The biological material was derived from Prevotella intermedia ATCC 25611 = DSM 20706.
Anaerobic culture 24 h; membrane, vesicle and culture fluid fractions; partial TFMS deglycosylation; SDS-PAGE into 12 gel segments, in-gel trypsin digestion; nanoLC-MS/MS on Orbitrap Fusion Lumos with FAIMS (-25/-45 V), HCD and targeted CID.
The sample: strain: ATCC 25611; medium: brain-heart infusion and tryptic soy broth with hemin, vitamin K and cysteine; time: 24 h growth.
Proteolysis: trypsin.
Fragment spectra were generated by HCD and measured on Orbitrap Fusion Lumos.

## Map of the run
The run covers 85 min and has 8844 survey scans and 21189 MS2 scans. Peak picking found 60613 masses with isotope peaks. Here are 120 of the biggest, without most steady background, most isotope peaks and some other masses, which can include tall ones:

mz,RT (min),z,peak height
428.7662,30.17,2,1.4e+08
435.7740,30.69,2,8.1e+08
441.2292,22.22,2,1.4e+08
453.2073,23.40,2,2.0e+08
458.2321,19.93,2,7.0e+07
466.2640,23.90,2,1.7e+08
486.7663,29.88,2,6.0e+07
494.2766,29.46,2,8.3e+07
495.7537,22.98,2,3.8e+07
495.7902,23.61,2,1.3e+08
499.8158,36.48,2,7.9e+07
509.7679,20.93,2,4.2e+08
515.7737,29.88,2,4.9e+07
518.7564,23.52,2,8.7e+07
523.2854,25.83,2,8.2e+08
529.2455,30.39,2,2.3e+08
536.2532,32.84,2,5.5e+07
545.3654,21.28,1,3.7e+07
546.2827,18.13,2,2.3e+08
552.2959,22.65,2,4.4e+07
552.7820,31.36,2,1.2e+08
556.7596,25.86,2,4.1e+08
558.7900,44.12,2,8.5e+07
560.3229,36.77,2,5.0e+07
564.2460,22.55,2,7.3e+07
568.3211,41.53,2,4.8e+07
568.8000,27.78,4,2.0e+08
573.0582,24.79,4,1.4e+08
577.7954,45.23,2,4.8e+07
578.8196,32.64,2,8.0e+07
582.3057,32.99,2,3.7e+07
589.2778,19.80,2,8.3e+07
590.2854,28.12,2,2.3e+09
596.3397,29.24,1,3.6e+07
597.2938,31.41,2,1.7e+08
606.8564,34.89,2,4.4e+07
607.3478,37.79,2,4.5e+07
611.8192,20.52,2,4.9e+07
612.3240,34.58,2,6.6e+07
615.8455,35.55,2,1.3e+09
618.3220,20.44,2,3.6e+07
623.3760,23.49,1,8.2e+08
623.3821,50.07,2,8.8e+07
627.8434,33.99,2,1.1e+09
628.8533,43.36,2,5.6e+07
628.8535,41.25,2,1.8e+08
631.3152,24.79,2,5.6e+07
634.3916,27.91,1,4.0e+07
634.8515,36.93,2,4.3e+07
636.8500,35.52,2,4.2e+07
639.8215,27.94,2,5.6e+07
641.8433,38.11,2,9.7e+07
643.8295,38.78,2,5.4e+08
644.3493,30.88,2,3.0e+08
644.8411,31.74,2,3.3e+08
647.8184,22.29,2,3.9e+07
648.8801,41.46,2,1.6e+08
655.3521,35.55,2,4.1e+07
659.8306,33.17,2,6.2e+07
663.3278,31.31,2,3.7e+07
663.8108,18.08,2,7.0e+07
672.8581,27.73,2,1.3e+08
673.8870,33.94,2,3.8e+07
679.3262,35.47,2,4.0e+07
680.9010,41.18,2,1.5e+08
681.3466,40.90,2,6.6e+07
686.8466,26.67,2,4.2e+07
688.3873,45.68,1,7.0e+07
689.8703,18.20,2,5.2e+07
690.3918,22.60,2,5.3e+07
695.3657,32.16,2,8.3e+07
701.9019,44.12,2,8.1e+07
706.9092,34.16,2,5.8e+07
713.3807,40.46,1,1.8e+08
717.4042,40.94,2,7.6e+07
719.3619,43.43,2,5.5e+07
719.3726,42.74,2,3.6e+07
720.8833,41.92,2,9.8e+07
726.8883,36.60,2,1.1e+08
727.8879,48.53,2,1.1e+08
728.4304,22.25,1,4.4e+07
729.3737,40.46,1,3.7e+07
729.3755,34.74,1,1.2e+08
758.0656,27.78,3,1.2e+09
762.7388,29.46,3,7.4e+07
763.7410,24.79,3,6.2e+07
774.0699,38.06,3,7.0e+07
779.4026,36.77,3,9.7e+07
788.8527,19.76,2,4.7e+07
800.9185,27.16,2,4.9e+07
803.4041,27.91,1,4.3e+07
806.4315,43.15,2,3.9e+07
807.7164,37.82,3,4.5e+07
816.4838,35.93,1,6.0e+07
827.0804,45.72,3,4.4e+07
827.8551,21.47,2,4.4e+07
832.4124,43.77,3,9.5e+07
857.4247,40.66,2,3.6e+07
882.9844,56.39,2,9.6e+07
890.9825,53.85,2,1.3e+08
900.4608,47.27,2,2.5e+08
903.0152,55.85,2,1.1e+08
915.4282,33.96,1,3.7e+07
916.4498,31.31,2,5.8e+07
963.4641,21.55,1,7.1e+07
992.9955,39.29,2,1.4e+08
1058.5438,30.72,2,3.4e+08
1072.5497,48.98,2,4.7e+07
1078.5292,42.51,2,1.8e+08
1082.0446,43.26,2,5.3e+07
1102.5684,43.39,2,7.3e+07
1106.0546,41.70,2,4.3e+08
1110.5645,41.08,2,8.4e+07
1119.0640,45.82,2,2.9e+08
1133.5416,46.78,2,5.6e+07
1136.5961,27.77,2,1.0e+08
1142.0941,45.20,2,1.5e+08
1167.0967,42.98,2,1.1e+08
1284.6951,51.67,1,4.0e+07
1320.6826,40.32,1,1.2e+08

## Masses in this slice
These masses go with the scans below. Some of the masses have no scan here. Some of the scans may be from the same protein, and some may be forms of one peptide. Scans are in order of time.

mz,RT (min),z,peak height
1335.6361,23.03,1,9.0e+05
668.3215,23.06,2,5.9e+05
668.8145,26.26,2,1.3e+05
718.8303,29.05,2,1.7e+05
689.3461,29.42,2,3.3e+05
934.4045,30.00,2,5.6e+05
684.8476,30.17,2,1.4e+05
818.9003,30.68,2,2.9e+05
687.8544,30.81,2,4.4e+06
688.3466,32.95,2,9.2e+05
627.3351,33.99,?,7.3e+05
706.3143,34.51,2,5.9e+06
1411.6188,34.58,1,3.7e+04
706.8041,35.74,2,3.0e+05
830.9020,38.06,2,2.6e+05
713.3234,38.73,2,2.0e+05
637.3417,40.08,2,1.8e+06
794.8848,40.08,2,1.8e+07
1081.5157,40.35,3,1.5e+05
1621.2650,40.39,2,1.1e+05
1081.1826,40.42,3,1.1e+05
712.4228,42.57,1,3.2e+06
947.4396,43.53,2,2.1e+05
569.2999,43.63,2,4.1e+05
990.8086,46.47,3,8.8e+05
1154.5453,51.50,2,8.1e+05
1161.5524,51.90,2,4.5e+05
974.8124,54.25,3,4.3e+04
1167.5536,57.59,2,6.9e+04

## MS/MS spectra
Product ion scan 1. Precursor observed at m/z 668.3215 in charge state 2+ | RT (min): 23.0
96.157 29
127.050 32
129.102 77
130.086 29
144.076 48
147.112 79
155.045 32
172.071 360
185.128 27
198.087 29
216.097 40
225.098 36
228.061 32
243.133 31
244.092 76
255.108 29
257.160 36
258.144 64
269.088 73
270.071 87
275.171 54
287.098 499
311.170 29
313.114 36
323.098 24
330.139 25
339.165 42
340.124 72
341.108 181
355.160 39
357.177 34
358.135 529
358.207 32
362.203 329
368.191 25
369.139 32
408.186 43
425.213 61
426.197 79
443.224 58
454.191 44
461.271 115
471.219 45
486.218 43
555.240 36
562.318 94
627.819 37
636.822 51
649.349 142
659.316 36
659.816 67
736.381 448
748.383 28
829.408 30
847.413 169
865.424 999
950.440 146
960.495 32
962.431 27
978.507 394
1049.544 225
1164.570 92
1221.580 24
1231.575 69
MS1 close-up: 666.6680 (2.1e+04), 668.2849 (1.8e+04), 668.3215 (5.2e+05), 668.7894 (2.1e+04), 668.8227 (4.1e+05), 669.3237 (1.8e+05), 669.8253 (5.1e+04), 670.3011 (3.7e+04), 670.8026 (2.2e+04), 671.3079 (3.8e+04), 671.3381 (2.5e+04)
Best match: NGDAIESSTVSQK (99%)
Protein: a variant or close relative of DUF4595 domain-containing protein (CTM50_11115, A0A2D3NDL1)
Fragment matches:
- 865.424: y8
- 358.135: b4
- 287.098: b3
- 736.381: y7
- 978.507: y9
- 172.071: b2
- 362.203: y3
- 1049.544: y10
- 341.108: b4-NH3
- 847.413: y8-H2O
- 649.349: y6
- 461.271: y4
- 562.318: y5
- 1164.570: y11
- 270.071: b3-NH3
- 147.112: y1
- 129.102: y1-H2O
- 244.092: internal GDA
- 269.088: b3-H2O
- 340.124: b4-H2O
- 258.144: y2-NH3
- 443.224: a5
- 275.171: y2
- 144.076: a2
- 471.219: b5
- 454.191: b5-NH3
- 216.097: internal SQ
- 659.316: parent-H2O^2
- 257.160: y2-H2O
- 357.177: internal GDAI
- 960.495: y9-H2O
- 155.045: b2-NH3
- 243.133: internal IE
- 130.086: y1-NH3
- 198.087: internal SQ-H2O
- 185.128: internal AI
- 330.139: a4

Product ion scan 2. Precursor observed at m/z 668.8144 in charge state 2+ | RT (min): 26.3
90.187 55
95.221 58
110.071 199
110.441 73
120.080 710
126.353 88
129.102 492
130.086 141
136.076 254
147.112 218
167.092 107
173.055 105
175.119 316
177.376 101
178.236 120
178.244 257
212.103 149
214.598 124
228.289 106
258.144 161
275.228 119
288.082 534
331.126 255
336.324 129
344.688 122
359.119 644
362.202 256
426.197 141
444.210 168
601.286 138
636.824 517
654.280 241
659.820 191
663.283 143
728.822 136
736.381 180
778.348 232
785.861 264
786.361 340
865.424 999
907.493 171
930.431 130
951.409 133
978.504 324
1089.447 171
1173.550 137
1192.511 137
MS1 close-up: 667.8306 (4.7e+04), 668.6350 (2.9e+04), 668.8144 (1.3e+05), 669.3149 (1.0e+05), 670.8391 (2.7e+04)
Relative to scan 1, the neutral mass is about 0.99 Da heavier. Recurring here: scan 1's y1, y3, y7, y8 and y9. Moved by the same mass: that scan's b2 to 173.055, b3 to 288.082, b4 to 359.119.
Best match: N[Deamidated]GDAIESSTVSQK (98%)
Protein: a variant or close relative of DUF4595 domain-containing protein (CTM50_11115, A0A2D3NDL1)
Fragment matches:
- 865.424: y8
- 359.119: b4
- 288.082: b3
- 129.102: y1-H2O
- 978.504: y9
- 362.202: y3
- 331.126: a4
- 147.112: y1
- 736.381: y7
- 258.144: y2-NH3
- 130.086: y1-NH3
- 173.055: b2

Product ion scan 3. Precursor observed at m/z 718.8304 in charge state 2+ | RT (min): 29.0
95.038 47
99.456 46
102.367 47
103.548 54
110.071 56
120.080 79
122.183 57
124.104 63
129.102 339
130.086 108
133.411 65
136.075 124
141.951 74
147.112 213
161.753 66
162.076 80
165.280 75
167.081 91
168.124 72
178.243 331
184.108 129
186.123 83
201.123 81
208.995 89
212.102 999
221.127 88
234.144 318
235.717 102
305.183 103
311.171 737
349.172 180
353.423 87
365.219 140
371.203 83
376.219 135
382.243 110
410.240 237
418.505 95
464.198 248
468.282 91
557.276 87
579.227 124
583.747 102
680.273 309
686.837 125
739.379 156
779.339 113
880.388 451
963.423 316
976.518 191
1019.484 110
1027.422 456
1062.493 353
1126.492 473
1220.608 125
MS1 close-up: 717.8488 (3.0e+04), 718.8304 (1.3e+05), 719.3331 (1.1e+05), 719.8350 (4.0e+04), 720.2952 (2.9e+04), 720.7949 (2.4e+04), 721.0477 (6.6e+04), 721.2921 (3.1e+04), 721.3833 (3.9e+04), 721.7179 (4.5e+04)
Best match: PNVVM[Oxidation]TVTDDDSK (99%)
Protein: DUF4595 domain-containing protein (CTM50_11115, A0A2D3NDL1)
Fragment matches:
- 212.102: b2
- 311.171: b3
- 1126.492: y10
- 1027.422: y9
- 880.388: y8
- 1062.493: y10-CH4SO
- 129.102: y1-H2O
- 234.144: y2
- 963.423: y9-CH4SO
- 680.273: y6
- 464.198: y4
- 410.240: b4
- 147.112: y1
- 349.172: y3
- 739.379: b7-H2O
- 184.108: a2
- 686.837: parent-CH4SO^2
- 579.227: y5
- 779.339: y7
- 382.243: a4
- 130.086: y1-NH3
- 557.276: b5
- 201.123: internal TV

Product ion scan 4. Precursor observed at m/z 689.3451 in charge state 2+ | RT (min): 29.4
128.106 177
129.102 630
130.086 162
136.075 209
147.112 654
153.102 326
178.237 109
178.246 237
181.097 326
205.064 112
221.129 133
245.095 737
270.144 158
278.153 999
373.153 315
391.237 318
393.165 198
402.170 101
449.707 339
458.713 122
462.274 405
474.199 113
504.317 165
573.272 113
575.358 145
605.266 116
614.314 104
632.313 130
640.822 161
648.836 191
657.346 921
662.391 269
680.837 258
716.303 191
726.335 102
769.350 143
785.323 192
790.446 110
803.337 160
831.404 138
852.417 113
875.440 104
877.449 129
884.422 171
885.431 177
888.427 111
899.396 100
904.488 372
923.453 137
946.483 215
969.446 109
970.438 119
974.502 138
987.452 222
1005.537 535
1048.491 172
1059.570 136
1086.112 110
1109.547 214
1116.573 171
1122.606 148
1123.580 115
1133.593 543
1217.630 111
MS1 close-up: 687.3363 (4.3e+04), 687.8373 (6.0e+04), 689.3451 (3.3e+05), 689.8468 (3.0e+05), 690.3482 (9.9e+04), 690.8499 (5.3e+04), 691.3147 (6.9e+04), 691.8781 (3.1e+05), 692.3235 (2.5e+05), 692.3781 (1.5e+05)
Best match: PM[Oxidation]QTNQSIAIMK (95%)
Protein: Outer membrane lipoprotein Omp28 (PI172_0079, A0AAD1F679)
Fragment matches:
- 278.153: y2
- 657.346: parent-CH4SO^2
- 245.095: b2
- 147.112: y1
- 129.102: y1-H2O
- 1133.593: y10
- 1005.537: y9
- 462.274: y4
- 904.488: y8
- 181.097: b2-CH4SO
- 391.237: y3
- 373.153: b3
- 662.391: y6
- 680.837: parent-NH3^2
- 987.452: b9
- 785.323: b7-H2O
- 716.303: b6
- 1116.573: y10-NH3
- 130.086: y1-NH3
- 640.822: y11^2
- 803.337: b7
- 575.358: y5
- 923.453: b9-CH4SO
- 474.199: b4
- 852.417: b8-CH4SO
- 790.446: y7
- 969.446: b9-H2O
- 899.396: b8-NH3

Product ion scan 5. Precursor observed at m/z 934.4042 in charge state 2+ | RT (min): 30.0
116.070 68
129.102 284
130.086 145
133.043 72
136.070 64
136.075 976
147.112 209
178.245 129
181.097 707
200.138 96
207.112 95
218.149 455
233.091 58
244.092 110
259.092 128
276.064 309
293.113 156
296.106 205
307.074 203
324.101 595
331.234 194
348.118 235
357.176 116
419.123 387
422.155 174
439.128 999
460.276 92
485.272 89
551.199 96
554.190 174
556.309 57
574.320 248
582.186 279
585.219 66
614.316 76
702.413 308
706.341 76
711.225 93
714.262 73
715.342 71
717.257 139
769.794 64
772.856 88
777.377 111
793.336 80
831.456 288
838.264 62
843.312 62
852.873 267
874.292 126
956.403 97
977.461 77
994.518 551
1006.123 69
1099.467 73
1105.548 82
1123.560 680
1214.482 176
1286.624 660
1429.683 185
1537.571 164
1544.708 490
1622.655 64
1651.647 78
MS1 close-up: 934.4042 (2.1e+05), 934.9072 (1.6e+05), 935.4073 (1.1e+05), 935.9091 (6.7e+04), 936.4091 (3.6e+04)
Best match: YC[Carbamidomethyl]DE[Methyl]YEYEKNEIAK (90%)
Protein: DUF4595 domain-containing protein (CTM50_11115, A0A2D3NDL1)
Fragment matches:
- 439.128: b3
- 136.075: imm(Y)
- 1123.560: y9
- 1286.624: y10
- 324.101: b2
- 994.518: y8
- 1544.708: y12
- 218.149: y2
- 419.123: internal C[Carbamidomethyl]DE[Methyl]
- 276.064: internal C[Carbamidomethyl]D
- 702.413: y6
- 831.456: y7
- 129.102: y1-H2O
- 582.186: b4
- 852.873: y13^2
- 574.320: y5
- 147.112: y1
- 296.106: a2
- 331.234: y3
- 1429.683: y11
- 554.190: a4
- 422.155: internal DE[Methyl]Y
- 1537.571: b11
- 293.113: internal YE
- 130.086: y1-NH3
- 259.092: internal DE[Methyl]
- 874.292: b6
- 357.176: internal NEI
- 244.092: internal NE
- 551.199: internal DE[Methyl]YE
- 200.138: y2-H2O
- 460.276: y4
- 485.272: internal KNEI
- 772.856: y12^2
- 1105.548: y9-H2O
- 706.341: y11-H2O^2
- 133.043: imm(C(cam))
- 715.342: y11^2
- 585.219: internal YEYE
- 556.309: y5-H2O

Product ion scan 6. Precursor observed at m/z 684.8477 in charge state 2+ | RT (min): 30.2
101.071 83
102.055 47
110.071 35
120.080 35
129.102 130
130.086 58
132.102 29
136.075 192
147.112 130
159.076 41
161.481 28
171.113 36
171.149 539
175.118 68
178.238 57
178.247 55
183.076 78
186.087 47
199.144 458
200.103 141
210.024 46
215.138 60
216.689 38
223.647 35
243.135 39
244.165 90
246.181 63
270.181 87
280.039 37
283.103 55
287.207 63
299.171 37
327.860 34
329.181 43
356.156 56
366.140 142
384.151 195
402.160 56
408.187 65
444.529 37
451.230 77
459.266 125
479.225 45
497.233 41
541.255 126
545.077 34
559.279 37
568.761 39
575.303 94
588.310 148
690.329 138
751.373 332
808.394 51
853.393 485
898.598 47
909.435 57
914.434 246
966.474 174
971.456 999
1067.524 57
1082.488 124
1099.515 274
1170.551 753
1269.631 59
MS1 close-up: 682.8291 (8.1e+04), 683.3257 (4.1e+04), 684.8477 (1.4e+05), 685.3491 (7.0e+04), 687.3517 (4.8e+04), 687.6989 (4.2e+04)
Best match: VVAQGYYENGIR (99%)
Protein: Phosphatidylinositol-4-phosphate 5-kinase (CTM53_01230, A0AAJ3RU79)
Fragment matches:
- 971.456: y8
- 1170.551: y10
- 171.149: a2
- 199.144: b2
- 751.373: y6
- 1099.515: y9
- 914.434: y7
- 136.075: imm(Y)
- 588.310: y5
- 200.103: internal AQ
- 541.255: y9-H2O^2
- 459.266: y4
- 1082.488: y9-NH3
- 270.181: b3
- 101.071: imm(Q)
- 175.118: y1
- 1269.631: y11
- 102.055: imm(E)
- 186.087: internal QG
- 299.171: internal VAQ
- 171.113: internal VA
Apparently also in the isolation window: EGNTIYDAEEVK (2+, m/z 684.32): y1 147.112, y2 246.181, b4 402.160, y5 575.303, y6 690.329, y7 853.393, y8 966.474, y9 1067.524

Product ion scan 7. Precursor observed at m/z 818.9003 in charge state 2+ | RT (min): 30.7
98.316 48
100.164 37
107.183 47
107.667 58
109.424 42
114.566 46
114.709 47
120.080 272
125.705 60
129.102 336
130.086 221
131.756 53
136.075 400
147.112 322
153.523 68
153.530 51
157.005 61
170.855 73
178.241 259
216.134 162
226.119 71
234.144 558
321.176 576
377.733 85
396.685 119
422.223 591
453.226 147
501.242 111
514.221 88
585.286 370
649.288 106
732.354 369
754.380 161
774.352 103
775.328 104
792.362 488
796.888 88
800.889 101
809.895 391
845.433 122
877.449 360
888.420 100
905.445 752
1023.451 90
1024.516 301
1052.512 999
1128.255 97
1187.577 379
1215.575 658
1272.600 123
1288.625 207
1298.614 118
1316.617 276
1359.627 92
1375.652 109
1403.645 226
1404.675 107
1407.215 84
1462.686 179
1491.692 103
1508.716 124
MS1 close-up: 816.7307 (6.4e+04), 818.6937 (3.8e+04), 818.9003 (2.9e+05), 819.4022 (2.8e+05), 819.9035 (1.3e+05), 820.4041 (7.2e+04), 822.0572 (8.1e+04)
Best match: ETNRYQIFYTSSK (99%)
Protein: DUF4595 domain-containing protein (CTM50_11115, A0A2D3NDL1)
Fragment matches:
- 1052.512: b8
- 905.445: b7
- 1215.575: b9
- 422.223: y4
- 321.176: y3
- 234.144: y2
- 792.362: b6
- 136.075: imm(Y)
- 809.895: parent-H2O^2
- 1187.577: a9
- 585.286: y5
- 732.354: y6
- 877.449: a7
- 129.102: y1-H2O
- 147.112: y1
- 1024.516: a8
- 1316.617: b10
- 120.080: imm(F)
- 1403.645: b11
- 130.086: y1-NH3
- 1288.625: a10
- 216.134: y2-H2O
- 754.380: y12^2
- 453.226: b7^2
- 845.433: y7
- 396.685: b6^2
- 1298.614: b10-H2O
- 501.242: b4
- 1375.652: a11
- 775.328: b6-NH3
- 774.352: b6-H2O
- 888.420: b7-NH3

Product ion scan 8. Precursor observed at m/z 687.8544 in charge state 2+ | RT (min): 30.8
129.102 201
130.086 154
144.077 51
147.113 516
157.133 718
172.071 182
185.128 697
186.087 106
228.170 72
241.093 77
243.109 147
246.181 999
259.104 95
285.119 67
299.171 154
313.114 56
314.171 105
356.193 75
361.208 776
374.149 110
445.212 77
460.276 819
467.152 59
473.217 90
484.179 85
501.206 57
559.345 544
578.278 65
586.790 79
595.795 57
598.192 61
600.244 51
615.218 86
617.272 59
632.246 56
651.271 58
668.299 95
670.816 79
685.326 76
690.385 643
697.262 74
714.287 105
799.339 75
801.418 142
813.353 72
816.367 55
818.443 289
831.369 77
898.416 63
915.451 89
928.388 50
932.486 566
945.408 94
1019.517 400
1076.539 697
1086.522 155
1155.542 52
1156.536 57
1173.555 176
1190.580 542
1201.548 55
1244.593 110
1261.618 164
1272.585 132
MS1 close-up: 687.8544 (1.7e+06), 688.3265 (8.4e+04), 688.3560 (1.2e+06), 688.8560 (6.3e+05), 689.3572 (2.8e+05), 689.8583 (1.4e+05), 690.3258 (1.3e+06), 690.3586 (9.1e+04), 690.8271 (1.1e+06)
Best match: LANGSNQMVVDVK (99%)
Protein: Outer membrane lipoprotein Omp28 (PI172_0079, A0AAD1F679)
Fragment matches:
- 246.181: y2
- 460.276: y4
- 361.208: y3
- 157.133: a2
- 185.128: b2
- 1076.539: y10
- 690.385: y6
- 932.486: y8
- 559.345: y5
- 1190.580: y11
- 147.113: y1
- 1019.517: y9
- 818.443: y7
- 129.102: y1-H2O
- 172.071: internal NG
- 1173.555: y11-NH3
- 1261.618: y12
- 130.086: y1-NH3
- 299.171: b3
- 243.109: internal NQ
- 801.418: y7-NH3
- 374.149: internal NQM
- 1244.593: y12-NH3
- 186.087: internal AN
- 314.171: internal VVD
- 259.104: internal NGS
- 668.299: b7-NH3
- 473.217: internal NQMV
- 586.790: y11-H2O^2
- 445.212: internal MVVD
- 241.093: internal NGS-H2O
- 685.326: b7
- 356.193: b4
- 799.339: b8-NH3
- 228.170: y2-H2O
- 898.416: b9-NH3
- 595.795: y11^2
- 816.367: b8
- 144.077: internal NG-CO

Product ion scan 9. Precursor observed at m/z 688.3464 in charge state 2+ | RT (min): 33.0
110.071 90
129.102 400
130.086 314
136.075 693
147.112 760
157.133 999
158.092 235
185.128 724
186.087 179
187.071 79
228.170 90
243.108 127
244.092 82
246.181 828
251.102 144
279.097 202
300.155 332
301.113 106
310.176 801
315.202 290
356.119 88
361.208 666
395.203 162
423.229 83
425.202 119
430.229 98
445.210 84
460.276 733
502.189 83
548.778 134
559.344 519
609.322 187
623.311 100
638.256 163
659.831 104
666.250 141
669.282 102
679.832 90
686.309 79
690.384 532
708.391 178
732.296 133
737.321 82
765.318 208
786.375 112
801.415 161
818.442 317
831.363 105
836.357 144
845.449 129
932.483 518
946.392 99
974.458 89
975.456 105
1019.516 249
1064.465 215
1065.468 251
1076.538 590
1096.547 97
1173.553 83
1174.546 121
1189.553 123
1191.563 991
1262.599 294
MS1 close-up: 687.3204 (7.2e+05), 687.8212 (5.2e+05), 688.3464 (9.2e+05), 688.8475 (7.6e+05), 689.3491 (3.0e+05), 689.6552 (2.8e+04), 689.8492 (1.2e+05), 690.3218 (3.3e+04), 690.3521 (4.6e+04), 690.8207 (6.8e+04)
Against scan 8, the neutral mass is about 0.98 Da heavier. Recurring here: that scan's y3, y4, y5, y6, y7, y8, y9 and y10. Moved by the same mass: that scan's b3 to 300.155, b7 to 686.309, y11 to 1191.563, y12 to 1262.599.
Best match: LAN[Deamidated]GSNQMVVDVK (99%)
Protein: Outer membrane lipoprotein Omp28 (PI172_0079, A0AAD1F679)
Fragment matches:
- 157.133: a2
- 1191.563: y11
- 246.181: y2
- 147.112: y1
- 460.276: y4
- 185.128: b2
- 361.208: y3
- 1076.538: y10
- 690.384: y6
- 559.344: y5
- 932.483: y8
- 129.102: y1-H2O
- 300.155: b3
- 818.442: y7
- 130.086: y1-NH3
- 1262.599: y12
- 1019.516: y9
- 801.415: y7-NH3
- 243.108: internal NQ
- 1174.546: y11-NH3
- 669.282: b7-NH3
- 228.170: y2-H2O
- 679.832: parent-NH3^2
- 445.210: internal MVVD
- 1173.553: y11-H2O
- 244.092: internal AN[Deamidated]G
- 187.071: internal AN[Deamidated]
- 686.309: b7

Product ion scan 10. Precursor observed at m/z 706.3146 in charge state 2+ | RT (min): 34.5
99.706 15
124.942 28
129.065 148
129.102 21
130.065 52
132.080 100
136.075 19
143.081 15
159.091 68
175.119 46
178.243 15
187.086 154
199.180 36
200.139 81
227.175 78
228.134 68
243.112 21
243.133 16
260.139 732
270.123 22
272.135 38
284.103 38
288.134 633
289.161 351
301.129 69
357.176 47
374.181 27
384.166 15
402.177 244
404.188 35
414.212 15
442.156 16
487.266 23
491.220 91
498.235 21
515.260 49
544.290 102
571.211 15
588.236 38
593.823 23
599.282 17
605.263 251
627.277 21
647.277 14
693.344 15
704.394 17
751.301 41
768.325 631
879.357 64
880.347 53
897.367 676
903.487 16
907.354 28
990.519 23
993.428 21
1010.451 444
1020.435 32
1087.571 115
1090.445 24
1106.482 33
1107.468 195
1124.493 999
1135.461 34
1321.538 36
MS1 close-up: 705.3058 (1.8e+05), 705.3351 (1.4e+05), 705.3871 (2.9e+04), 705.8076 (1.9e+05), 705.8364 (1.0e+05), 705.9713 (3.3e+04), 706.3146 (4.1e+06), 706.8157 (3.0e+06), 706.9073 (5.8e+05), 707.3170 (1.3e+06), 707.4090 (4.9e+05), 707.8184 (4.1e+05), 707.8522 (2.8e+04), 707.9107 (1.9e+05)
Best match: TWNLEYNSDNR (99%)
Protein: DUF4595 domain-containing protein (CTM50_11115, A0A2D3NDL1)
Fragment matches:
- 1124.493: y9
- 260.139: a2
- 897.367: y7
- 288.134: b2
- 768.325: y6
- 1010.451: y8
- 289.161: y2
- 605.263: y5
- 402.177: b3
- 1107.468: y9-NH3
- 491.220: y4
- 200.139: internal NL-CO
- 301.129: internal WN
- 159.091: imm(W)
- 228.134: internal NL
- 879.357: y7-H2O
- 880.347: y7-NH3
- 515.260: b4
- 357.176: internal NLE
- 175.119: y1
- 751.301: y6-NH3
- 588.236: y5-NH3
- 272.135: y2-NH3
- 404.188: y3
- 1106.482: y9-H2O
- 374.181: a3
- 487.266: a4
- 270.123: b2-H2O
- 627.277: b5-NH3
- 993.428: y8-NH3
- 498.235: b4-NH3
- 136.075: imm(Y)
- 243.133: internal LE
- 384.166: b3-H2O
- 414.212: internal WNL
- 647.277: y10-NH3^2
Apparently also in the isolation window: LLVPSAQGQTLASK (2+, m/z 706.91): b2 227.175, y7 704.394, y9 903.487, y10 990.519, y11 1087.571

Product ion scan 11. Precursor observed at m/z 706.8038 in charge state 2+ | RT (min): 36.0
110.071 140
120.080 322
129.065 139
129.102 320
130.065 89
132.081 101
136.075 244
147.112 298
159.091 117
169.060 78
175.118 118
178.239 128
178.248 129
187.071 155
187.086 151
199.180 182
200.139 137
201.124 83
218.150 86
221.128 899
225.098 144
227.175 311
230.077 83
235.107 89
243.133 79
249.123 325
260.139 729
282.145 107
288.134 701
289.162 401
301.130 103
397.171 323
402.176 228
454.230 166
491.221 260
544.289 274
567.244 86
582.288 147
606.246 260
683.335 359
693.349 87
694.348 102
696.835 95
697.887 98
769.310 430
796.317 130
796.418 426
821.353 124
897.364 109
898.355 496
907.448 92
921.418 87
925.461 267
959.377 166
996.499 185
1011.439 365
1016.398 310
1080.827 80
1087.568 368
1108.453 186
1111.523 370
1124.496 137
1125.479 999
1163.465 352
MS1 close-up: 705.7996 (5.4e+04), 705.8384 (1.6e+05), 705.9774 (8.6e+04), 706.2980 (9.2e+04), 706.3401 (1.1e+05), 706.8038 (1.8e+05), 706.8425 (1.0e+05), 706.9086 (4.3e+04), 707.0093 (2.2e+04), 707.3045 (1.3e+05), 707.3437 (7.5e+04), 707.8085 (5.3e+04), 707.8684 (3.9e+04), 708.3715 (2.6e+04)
Best match: TWNLEYDSDNR (99%)
Protein: DUF4595 domain-containing protein (CTM50_11115, A0A2D3NDL1) (or a close relative)
Fragment matches:
- 1125.479: y9
- 260.139: a2
- 288.134: b2
- 898.355: y7
- 769.310: y6
- 289.162: y2
- 1011.439: y8
- 491.221: y4
- 606.246: y5
- 136.075: imm(Y)
- 402.176: b3
- 1108.453: y9-NH3
- 175.118: y1
- 159.091: imm(W)
Apparently also in the isolation window: EGLDAELTQSGYK (2+, m/z 705.84): y1 147.112, b2 187.071, y4 454.230, y5 582.288, y6 683.335, y7 796.418, y8 925.461, y9 996.499, y10 1111.523

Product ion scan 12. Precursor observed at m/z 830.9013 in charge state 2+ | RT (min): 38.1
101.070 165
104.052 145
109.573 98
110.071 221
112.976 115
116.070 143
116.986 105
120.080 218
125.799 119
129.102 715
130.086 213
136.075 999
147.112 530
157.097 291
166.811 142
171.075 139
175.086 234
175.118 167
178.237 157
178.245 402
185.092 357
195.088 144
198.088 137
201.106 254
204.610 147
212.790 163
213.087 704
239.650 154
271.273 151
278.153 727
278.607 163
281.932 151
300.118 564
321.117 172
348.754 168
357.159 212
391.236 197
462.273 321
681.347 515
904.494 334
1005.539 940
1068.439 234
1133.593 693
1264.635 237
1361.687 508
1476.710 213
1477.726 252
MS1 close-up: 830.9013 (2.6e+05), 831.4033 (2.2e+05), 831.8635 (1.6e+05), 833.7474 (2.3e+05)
Relative to scan 4, this peptide measures about 283.11 Da heavier. Shared peaks include scan 4's y1, y2, y3, y4, y8, y9 and y10.
Best match: SPDPMQTNQSIAIMK (99%)
Protein: Outer membrane lipoprotein Omp28 (PI172_0079, A0AAD1F679)
Fragment matches:
- 1005.539: y9
- 278.153: y2
- 129.102: y1-H2O
- 213.087: internal PD
- 1133.593: y10
- 300.118: b3
- 147.112: y1
- 681.347: y12^2
- 1361.687: y12
- 185.092: b2
- 904.494: y8
- 462.273: y4
- 157.097: a2
- 1477.726: y13 iso1
- 1264.635: y11
- 1068.439: b10-H2O
- 130.086: y1-NH3
- 1476.710: y13
- 357.159: internal PMQ
- 391.236: y3
- 101.070: imm(Q)
- 104.052: imm(M)

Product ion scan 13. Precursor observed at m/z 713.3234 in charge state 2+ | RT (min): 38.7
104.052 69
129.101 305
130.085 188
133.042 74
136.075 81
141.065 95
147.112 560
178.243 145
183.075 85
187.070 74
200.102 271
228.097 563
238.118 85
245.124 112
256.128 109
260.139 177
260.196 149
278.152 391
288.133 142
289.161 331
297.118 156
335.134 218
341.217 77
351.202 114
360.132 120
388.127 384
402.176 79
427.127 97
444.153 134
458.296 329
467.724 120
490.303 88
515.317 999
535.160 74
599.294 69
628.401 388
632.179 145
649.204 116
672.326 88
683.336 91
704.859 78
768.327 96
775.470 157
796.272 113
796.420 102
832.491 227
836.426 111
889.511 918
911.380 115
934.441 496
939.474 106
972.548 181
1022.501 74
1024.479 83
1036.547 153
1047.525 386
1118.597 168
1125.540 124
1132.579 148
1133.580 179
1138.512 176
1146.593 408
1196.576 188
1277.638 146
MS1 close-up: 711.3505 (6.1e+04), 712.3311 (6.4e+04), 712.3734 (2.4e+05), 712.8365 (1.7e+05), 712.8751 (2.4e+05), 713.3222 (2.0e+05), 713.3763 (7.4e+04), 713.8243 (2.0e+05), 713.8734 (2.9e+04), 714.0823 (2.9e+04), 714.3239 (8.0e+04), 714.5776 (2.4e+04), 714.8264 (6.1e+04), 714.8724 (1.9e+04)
Best match: TWNLE[Methyl]YNSDNR (40%)
Protein: DUF4595 domain-containing protein (CTM50_11115, A0A2D3NDL1), if the peptide is right
Fragment matches:
- 289.161: y2
- 260.139: a2
- 1138.512: y9
- 288.133: b2
- 911.380: y7
- 768.327: y6
- 1024.479: y8
- 136.075: imm(Y)
- 402.176: b3

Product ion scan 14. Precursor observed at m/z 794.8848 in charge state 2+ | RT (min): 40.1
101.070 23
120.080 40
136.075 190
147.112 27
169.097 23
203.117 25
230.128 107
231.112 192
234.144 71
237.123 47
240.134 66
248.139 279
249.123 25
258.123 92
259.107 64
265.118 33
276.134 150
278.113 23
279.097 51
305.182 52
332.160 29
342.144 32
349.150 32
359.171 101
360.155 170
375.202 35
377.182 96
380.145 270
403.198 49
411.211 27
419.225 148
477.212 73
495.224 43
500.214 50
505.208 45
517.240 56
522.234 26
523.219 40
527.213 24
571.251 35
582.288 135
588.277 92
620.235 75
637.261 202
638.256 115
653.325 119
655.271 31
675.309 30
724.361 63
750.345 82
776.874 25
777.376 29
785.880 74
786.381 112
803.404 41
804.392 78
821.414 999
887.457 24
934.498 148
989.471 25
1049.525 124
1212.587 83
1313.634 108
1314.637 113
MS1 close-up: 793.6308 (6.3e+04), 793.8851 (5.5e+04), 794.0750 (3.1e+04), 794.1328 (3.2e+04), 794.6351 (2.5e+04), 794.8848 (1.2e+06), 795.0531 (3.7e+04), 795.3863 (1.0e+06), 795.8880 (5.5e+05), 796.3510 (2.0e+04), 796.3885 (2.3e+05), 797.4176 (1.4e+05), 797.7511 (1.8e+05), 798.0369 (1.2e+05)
Best match: QFTYDIPAAYNASK (99%)
Protein: Outer membrane lipoprotein Omp28 (PI172_0079, A0AAD1F679)
Fragment matches:
- 821.414: y8
- 248.139: a2
- 380.145: internal TYD
- 637.261: b5-H2O
- 231.112: internal FT-H2O
- 136.075: imm(Y)
- 360.155: b3-NH3
- 276.134: b2
- 934.498: y9
- 419.225: y4
- 582.288: y5
- 1049.525: y10
- 653.325: y6
- 1314.637: y12 iso1
- 786.381: parent-H2O^2 iso1
- 1313.634: y12
- 359.171: b3-H2O
- 377.182: b3
- 258.123: b2-H2O
- 588.277: internal PAAYNA
- 1212.587: y11
- 750.345: b6-H2O
- 804.392: y8-NH3
- 785.880: parent-H2O^2
- 234.144: y2
- 240.134: internal PAA
- 259.107: b2-NH3
- 724.361: y7
- 517.240: internal PAAYN
- 305.182: y3
- 279.097: internal YD
- 403.198: internal PAAY
- 237.123: internal TY-CO
- 803.404: y8-H2O
- 120.080: imm(F)
- 523.219: b4-NH3
- 265.118: internal TY
- 349.150: internal AYN
- 655.271: b5
- 147.112: y1
- 411.211: y8^2
- 522.234: b4-H2O
- 989.471: b9-H2O
- 249.123: internal FT
- 527.213: internal FTYD
- 101.070: a1
- 278.113: internal YN
- 169.097: internal PA

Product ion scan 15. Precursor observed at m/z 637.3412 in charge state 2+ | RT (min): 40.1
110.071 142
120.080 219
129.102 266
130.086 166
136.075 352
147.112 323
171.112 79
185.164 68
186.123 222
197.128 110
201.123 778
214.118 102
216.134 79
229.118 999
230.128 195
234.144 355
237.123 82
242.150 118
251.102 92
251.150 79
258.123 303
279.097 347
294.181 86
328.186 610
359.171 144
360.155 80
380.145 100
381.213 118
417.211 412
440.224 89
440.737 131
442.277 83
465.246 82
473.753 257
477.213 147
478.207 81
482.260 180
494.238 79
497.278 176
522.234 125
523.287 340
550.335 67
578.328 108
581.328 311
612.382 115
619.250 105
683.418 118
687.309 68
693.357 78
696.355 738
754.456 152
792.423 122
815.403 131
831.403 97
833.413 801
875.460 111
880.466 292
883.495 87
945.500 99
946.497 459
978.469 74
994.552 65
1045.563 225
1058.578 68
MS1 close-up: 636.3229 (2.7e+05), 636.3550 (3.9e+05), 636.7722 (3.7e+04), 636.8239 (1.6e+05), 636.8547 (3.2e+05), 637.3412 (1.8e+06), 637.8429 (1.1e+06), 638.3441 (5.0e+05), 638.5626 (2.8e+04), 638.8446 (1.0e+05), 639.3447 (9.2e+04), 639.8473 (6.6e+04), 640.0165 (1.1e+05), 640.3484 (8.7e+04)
Best match: DIVLHN[Deamidated]VTFSK (99%)
Protein: Outer membrane lipoprotein Omp28 (PI172_0079, A0AAD1F679)
Fragment matches:
- 229.118: b2
- 833.413: y7
- 201.123: a2
- 696.355: y6
- 328.186: b3
- 946.497: y8
- 417.211: y7^2
- 234.144: y2
- 523.287: y9^2
- 147.112: y1
- 581.328: y5
- 129.102: y1-H2O
- 473.753: y8^2
- 1045.563: y9
- 120.080: imm(F)
- 482.260: y4
- 130.086: y1-NH3
- 110.071: imm(H)
- 815.403: y7-H2O
- 792.423: b7
- 381.213: y3
- 875.460: b8-H2O
- 578.328: b5
- 465.246: internal VLHN[Deamidated]
- 251.150: internal LH
- 216.134: y2-H2O
- 693.357: b6
- 550.335: a5

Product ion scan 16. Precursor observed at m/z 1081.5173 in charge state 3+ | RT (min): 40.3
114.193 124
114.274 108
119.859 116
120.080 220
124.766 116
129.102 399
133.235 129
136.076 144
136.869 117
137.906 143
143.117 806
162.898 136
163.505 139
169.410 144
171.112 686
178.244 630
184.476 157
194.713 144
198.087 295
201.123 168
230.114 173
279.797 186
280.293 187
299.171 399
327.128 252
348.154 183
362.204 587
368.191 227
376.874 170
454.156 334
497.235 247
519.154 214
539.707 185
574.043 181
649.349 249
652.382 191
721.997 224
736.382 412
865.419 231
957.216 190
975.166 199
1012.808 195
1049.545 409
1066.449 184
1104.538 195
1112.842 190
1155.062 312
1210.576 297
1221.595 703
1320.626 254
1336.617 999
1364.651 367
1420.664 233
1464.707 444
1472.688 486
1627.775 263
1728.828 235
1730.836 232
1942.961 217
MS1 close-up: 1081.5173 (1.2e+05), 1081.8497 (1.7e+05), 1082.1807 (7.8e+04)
Best match: AVQSESGFQTTYTLTYKNGDATE[Methyl]SSTVSQK (25%); AVQSESGFQTTYTLTYKNGD[Methyl]ATESSTVSQK (10%)
Too few site-determining ions to place the modification firmly.
Protein: DUF4595 domain-containing protein (CTM50_11115, A0A2D3NDL1), if the peptide is right
Fragment matches (top candidate):
- 143.117: a2
- 171.112: b2
- 362.204: y3
- 1472.688: y27^2
- 736.382: y7
- 129.102: y1-H2O
- 299.171: b3
- 1364.651: y25^2
- 1155.062: y21^2
- 1210.576: y22-NH3^2
- 649.349: y6
- 497.235: b5-H2O
- 1420.664: y26-NH3^2
- 865.419: y16^2
- 368.191: b4-H2O
- 120.080: imm(F)
- 1104.538: y20^2
- 136.076: imm(Y)

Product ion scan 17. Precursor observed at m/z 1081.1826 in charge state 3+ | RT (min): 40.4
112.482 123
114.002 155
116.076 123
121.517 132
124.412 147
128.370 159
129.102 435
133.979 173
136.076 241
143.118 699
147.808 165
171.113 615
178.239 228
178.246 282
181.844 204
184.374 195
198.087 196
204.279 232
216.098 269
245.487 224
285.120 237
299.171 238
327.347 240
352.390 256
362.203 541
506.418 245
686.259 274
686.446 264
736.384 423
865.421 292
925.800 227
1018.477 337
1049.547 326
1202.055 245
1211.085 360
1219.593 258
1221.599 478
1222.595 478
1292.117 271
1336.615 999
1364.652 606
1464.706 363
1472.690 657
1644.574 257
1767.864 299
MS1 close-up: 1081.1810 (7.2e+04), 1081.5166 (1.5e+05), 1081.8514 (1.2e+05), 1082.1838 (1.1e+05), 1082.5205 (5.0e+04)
Relative to scan 2, the neutral mass is about 1904.91 Da heavier. The peaks in common include that scan's y3, y7 and y8.
Best match: AVQSESGFQTTYTLTYKN[Deamidated]GDAIESSTVSQK (90%)
Protein: a variant or close relative of DUF4595 domain-containing protein (CTM50_11115, A0A2D3NDL1)
Fragment matches:
- 1336.615: y13
- 143.118: a2
- 171.113: b2
- 362.203: y3
- 1222.595: y12 iso1
- 1221.599: y12
- 129.102: y1-H2O
- 736.384: y7
- 1464.706: y14
- 1049.547: y10
- 865.421: y8
- 1292.117: y23^2
- 136.076: imm(Y)
- 299.171: b3

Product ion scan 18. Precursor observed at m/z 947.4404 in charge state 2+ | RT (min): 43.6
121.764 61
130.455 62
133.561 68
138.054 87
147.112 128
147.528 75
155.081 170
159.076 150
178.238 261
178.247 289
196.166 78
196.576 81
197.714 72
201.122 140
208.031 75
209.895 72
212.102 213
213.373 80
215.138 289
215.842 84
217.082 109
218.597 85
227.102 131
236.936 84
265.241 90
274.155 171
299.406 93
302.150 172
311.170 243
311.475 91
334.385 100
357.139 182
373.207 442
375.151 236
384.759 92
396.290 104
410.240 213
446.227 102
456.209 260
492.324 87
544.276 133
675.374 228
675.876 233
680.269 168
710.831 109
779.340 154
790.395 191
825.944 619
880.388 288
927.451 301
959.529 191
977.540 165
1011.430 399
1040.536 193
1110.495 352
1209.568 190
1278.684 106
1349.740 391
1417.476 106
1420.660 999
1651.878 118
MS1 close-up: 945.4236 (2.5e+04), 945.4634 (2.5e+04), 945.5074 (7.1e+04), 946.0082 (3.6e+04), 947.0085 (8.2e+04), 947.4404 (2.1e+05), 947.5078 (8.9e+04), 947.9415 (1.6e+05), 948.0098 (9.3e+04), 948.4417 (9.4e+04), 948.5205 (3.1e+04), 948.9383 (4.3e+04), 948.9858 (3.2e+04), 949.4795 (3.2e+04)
Relative to scan 3, this peptide measures about 457.22 Da heavier. Recurring here: that scan's y1, y6, y7 and y8.
Best match: GTTDVPNVVMTVTDDDSK (99%)
Protein: DUF4595 domain-containing protein (CTM50_11115, A0A2D3NDL1)
Fragment matches:
- 1420.660: y13
- 1011.430: y9
- 1110.495: y10
- 880.388: y8
- 456.209: b5-H2O
- 311.170: internal VPN
- 375.151: b4
- 410.240: internal VPNV
- 1209.568: y11
- 357.139: b4-H2O
- 680.269: y6
- 779.340: y7
- 159.076: b2
- 147.112: y1
- 710.831: y13^2

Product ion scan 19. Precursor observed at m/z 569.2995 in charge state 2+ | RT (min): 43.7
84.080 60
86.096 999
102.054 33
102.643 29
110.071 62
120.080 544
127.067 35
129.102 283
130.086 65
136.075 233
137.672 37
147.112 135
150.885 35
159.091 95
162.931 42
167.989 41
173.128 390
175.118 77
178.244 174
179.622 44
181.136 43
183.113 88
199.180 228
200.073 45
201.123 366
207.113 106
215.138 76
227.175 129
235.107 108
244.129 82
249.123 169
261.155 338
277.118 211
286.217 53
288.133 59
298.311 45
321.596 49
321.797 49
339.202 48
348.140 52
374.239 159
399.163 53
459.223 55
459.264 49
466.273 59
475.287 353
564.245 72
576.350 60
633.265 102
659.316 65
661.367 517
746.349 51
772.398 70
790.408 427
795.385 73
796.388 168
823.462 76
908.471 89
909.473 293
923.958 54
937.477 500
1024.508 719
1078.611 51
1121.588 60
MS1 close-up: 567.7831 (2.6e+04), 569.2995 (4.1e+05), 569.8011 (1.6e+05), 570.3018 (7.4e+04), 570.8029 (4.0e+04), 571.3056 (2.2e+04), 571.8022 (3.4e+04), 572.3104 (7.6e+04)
Best match: ISFEWTINK (99%)
Protein: DUF4595 domain-containing protein (CTM50_11115, A0A2D3NDL1)
Fragment matches:
- 86.096: imm(L/I)
- 1024.508: y8
- 120.080: imm(F)
- 661.367: y5
- 937.477: y7
- 790.408: y6
- 173.128: a2
- 201.123: b2
- 475.287: y4
- 261.155: y2
- 129.102: y1-H2O
- 277.118: internal FE
- 249.123: internal FE-CO
- 374.239: y3
- 147.112: y1
- 235.107: internal SF
- 207.113: internal SF-CO
- 159.091: imm(W)
- 183.113: b2-H2O
- 244.129: y2-NH3
- 215.138: internal TI
- 564.245: internal FEWT
- 772.398: y6-H2O
- 130.086: y1-NH3
- 84.080: imm(K-NH3)
- 288.133: internal WT
- 459.223: b4-H2O
- 746.349: b6-H2O
- 102.054: imm(E)

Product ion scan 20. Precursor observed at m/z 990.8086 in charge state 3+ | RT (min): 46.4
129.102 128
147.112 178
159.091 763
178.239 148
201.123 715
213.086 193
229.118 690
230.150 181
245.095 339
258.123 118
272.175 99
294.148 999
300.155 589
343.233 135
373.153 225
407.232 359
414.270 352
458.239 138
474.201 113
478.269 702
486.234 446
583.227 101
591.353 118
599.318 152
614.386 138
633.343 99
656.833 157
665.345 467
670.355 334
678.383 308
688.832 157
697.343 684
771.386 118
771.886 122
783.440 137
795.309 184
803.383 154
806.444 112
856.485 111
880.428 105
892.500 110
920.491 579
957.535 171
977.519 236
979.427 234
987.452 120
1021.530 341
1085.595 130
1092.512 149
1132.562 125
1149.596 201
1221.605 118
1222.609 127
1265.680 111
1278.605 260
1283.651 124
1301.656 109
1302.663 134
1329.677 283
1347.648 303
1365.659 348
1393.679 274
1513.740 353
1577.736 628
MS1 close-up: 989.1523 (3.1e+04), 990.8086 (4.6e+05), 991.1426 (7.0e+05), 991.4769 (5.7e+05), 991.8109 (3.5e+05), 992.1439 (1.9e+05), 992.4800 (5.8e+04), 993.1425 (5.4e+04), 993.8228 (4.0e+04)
Best match: DLAWIALHGPM[Dioxidation]GSPDPMQTNQSIAIM[Oxidation]K (50%); DLAWIALHGPMGSPDPM[Dioxidation]QTNQSIAIM[Oxidation]K (35%)
Too few site-determining ions to place the modification firmly.
Protein: Outer membrane lipoprotein Omp28 (PI172_0079, A0AAD1F679)
Fragment matches (top candidate):
- 294.148: y2
- 159.091: imm(W)
- 201.123: a2
- 478.269: y4
- 229.118: b2
- 300.155: b3
- 920.491: b8
- 486.234: b4
- 407.232: y3
- 414.270: y4-CH4SO
- 1021.530: y9
- 670.355: b6
- 678.383: y6
- 977.519: b9
- 1149.596: y10
- 213.086: internal PD
- 230.150: y2-CH4SO
- 147.112: y1
- 957.535: y9-CH4SO
- 599.318: b5
- 614.386: y6-CH4SO
- 458.239: a4
- 783.440: b7
- 343.233: y3-CH4SO
- 1085.595: y10-CH4SO
- 129.102: y1-H2O
- 1132.562: y10-NH3
- 591.353: y5
- 258.123: internal AW
- 806.444: y7
- 856.485: y8-CH4SO
- 892.500: a8

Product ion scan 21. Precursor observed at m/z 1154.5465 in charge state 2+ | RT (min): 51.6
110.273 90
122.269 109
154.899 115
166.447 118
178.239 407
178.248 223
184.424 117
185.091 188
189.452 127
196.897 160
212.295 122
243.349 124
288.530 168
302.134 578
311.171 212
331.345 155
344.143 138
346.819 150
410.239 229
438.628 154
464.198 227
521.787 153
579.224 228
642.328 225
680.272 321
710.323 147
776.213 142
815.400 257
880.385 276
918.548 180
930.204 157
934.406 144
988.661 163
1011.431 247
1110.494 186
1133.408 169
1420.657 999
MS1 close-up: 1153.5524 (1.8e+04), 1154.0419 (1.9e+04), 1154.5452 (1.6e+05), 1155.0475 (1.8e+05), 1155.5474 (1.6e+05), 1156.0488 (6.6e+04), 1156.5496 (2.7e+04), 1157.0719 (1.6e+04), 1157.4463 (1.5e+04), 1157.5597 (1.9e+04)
Compared with scan 18, the neutral mass is about 414.21 Da heavier. The peaks in common include that scan's y6, y8, y9, y10 and y13.
Best match: SDVLGTTDVPNVVMTVTDDDSK (90%)
Protein: DUF4595 domain-containing protein (CTM50_11115, A0A2D3NDL1)
Fragment matches:
- 1420.657: y13
- 302.134: b3
- 680.272: y6
- 880.385: y8
- 1011.431: y9
- 410.239: internal VPNV
- 579.224: y5
- 464.198: y4
- 642.328: internal PNVVMT
- 311.171: internal VPN
- 1110.494: y10

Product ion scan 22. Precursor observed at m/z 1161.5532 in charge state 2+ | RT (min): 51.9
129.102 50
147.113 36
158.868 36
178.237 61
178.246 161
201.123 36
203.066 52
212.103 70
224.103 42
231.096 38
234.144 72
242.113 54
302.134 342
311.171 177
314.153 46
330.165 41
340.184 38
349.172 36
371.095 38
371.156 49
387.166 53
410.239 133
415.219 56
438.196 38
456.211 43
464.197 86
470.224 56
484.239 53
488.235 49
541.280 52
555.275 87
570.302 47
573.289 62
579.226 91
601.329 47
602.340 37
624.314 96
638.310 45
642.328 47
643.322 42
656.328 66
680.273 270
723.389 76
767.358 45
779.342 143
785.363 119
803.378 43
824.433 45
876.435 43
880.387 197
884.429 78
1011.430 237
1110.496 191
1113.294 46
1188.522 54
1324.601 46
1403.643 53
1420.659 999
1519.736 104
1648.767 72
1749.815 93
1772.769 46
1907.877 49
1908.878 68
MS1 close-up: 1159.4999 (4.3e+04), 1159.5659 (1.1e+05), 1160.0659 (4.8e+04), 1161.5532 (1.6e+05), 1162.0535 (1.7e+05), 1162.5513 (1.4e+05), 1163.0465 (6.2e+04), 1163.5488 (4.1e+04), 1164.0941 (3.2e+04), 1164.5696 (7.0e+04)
Best match: not identified

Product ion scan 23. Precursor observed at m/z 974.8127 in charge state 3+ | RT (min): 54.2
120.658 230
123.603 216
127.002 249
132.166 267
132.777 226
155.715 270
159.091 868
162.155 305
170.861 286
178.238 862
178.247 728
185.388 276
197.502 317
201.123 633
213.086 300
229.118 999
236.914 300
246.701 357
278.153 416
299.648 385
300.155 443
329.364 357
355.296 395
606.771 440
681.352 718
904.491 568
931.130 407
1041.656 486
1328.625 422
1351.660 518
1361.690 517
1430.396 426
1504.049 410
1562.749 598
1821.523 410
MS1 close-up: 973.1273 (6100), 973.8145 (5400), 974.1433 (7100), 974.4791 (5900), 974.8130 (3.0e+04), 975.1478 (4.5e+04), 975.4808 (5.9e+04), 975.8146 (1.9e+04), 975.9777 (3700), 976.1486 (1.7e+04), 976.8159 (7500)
Compared with scan 12, the neutral mass is about 1261.63 Da heavier. Shared peaks include scan 12's y2, y8, y12 and y12^2.
Best match: DLAWIALHGPMGSPDPMQTNQSIAIMK (60%)
Protein: Outer membrane lipoprotein Omp28 (PI172_0079, A0AAD1F679), if the peptide is right
Fragment matches:
- 229.118: b2
- 159.091: imm(W)
- 681.352: y12^2
- 201.123: a2
- 904.491: y8
- 1361.690: y12
- 300.155: b3
- 278.153: y2

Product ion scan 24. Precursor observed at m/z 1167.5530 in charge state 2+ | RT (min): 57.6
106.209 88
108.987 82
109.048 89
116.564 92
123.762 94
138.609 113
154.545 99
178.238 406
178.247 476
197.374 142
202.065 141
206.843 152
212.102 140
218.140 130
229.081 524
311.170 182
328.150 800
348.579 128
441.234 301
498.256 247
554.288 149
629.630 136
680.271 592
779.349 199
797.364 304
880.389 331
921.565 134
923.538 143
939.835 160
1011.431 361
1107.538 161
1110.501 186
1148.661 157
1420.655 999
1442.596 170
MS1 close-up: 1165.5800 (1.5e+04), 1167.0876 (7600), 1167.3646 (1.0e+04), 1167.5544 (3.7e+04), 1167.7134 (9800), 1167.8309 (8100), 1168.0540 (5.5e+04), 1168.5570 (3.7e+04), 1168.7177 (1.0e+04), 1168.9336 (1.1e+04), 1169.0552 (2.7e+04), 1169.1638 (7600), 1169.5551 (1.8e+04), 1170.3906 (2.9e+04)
Best match: [Delta:H(2)C(2)]-SDVLGTTDVPNVVMTVTDDDSK (40%)
Protein: DUF4595 domain-containing protein (CTM50_11115, A0A2D3NDL1), if the peptide is right
Fragment matches:
- 1420.655: y13
- 328.150: b3
- 680.271: y6
- 229.081: b2
- 1011.431: y9
- 880.389: y8
- 797.364: b8-H2O
- 441.234: b4
- 498.256: b5
- 779.349: y7
- 1110.501: y10
- 311.170: internal VPN
- 1107.538: b11-H2O
- 212.102: internal PN

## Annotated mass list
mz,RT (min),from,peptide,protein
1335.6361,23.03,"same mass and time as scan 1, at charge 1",NGDAIESSTVSQK,a variant or close relative of DUF4595 domain-containing protein (A0A2D3NDL1)
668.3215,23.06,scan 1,NGDAIESSTVSQK,a variant or close relative of DUF4595 domain-containing protein (A0A2D3NDL1)
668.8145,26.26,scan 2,N[Deamidated]GDAIESSTVSQK,a variant or close relative of DUF4595 domain-containing protein (A0A2D3NDL1)
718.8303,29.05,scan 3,PNVVM[Oxidation]TVTDDDSK,DUF4595 domain-containing protein (A0A2D3NDL1)
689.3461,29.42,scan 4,PM[Oxidation]QTNQSIAIMK,Outer membrane lipoprotein Omp28 (A0AAD1F679)
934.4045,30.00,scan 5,YC[Carbamidomethyl]DE[Methyl]YEYEKNEIAK,DUF4595 domain-containing protein (A0A2D3NDL1)
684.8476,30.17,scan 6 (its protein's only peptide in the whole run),VVAQGYYENGIR,Phosphatidylinositol-4-phosphate 5-kinase (A0AAJ3RU79) (rests on one peptide)
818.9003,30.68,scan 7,ETNRYQIFYTSSK,DUF4595 domain-containing protein (A0A2D3NDL1)
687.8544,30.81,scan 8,LANGSNQMVVDVK,Outer membrane lipoprotein Omp28 (A0AAD1F679)
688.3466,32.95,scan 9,LAN[Deamidated]GSNQMVVDVK,Outer membrane lipoprotein Omp28 (A0AAD1F679)
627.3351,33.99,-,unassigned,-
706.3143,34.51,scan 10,TWNLEYNSDNR,DUF4595 domain-containing protein (A0A2D3NDL1)
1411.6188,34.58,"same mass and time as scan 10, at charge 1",TWNLEYNSDNR,DUF4595 domain-containing protein (A0A2D3NDL1)
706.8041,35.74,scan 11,TWNLEYDSDNR,DUF4595 domain-containing protein (A0A2D3NDL1) (or a close relative)
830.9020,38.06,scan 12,SPDPMQTNQSIAIMK,Outer membrane lipoprotein Omp28 (A0AAD1F679)
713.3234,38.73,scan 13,TWNLE[Methyl]YNSDNR (only a guess),"DUF4595 domain-containing protein (A0A2D3NDL1), if the peptide is right"
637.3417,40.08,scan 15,DIVLHN[Deamidated]VTFSK,Outer membrane lipoprotein Omp28 (A0AAD1F679)
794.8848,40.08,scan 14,QFTYDIPAAYNASK,Outer membrane lipoprotein Omp28 (A0AAD1F679)
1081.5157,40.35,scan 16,AVQSESGFQTTYTLTYKNGDATE[Methyl]SSTVSQK (only a guess),"DUF4595 domain-containing protein (A0A2D3NDL1), if the peptide is right"
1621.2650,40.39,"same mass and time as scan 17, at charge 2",AVQSESGFQTTYTLTYKN[Deamidated]GDAIESSTVSQK,a variant or close relative of DUF4595 domain-containing protein (A0A2D3NDL1)
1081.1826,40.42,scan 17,AVQSESGFQTTYTLTYKN[Deamidated]GDAIESSTVSQK,a variant or close relative of DUF4595 domain-containing protein (A0A2D3NDL1)
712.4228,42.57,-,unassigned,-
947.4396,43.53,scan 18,GTTDVPNVVMTVTDDDSK,DUF4595 domain-containing protein (A0A2D3NDL1)
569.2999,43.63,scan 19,ISFEWTINK,DUF4595 domain-containing protein (A0A2D3NDL1)
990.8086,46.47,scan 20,DLAWIALHGPM[Dioxidation]GSPDPMQTNQSIAIM[Oxidation]K (site uncertain),Outer membrane lipoprotein Omp28 (A0AAD1F679)
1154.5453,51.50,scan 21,SDVLGTTDVPNVVMTVTDDDSK,DUF4595 domain-containing protein (A0A2D3NDL1)
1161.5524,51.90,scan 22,unassigned,-
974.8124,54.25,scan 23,DLAWIALHGPMGSPDPMQTNQSIAIMK (uncertain),"Outer membrane lipoprotein Omp28 (A0AAD1F679), if the peptide is right"
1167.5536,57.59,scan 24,[Delta:H(2)C(2)]-SDVLGTTDVPNVVMTVTDDDSK (only a guess),"DUF4595 domain-containing protein (A0A2D3NDL1), if the peptide is right"

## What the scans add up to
- Scans 1, 2, 3, 5, 7, 10, 11, 17, 18, 19 and 21: 10 peptides of DUF4595 domain-containing protein (CTM50_11115, A0A2D3NDL1) or of its close relatives. Scans 13, 16 and 24 may belong here too.
- Scans 4, 8, 9, 12, 14, 15 and 20: 6 peptides of Outer membrane lipoprotein Omp28 (PI172_0079, A0AAD1F679). These scans cover residues 219-229, 363-389, 454-466 and 533-546 of its 628 residues. Scan 23 may belong here too.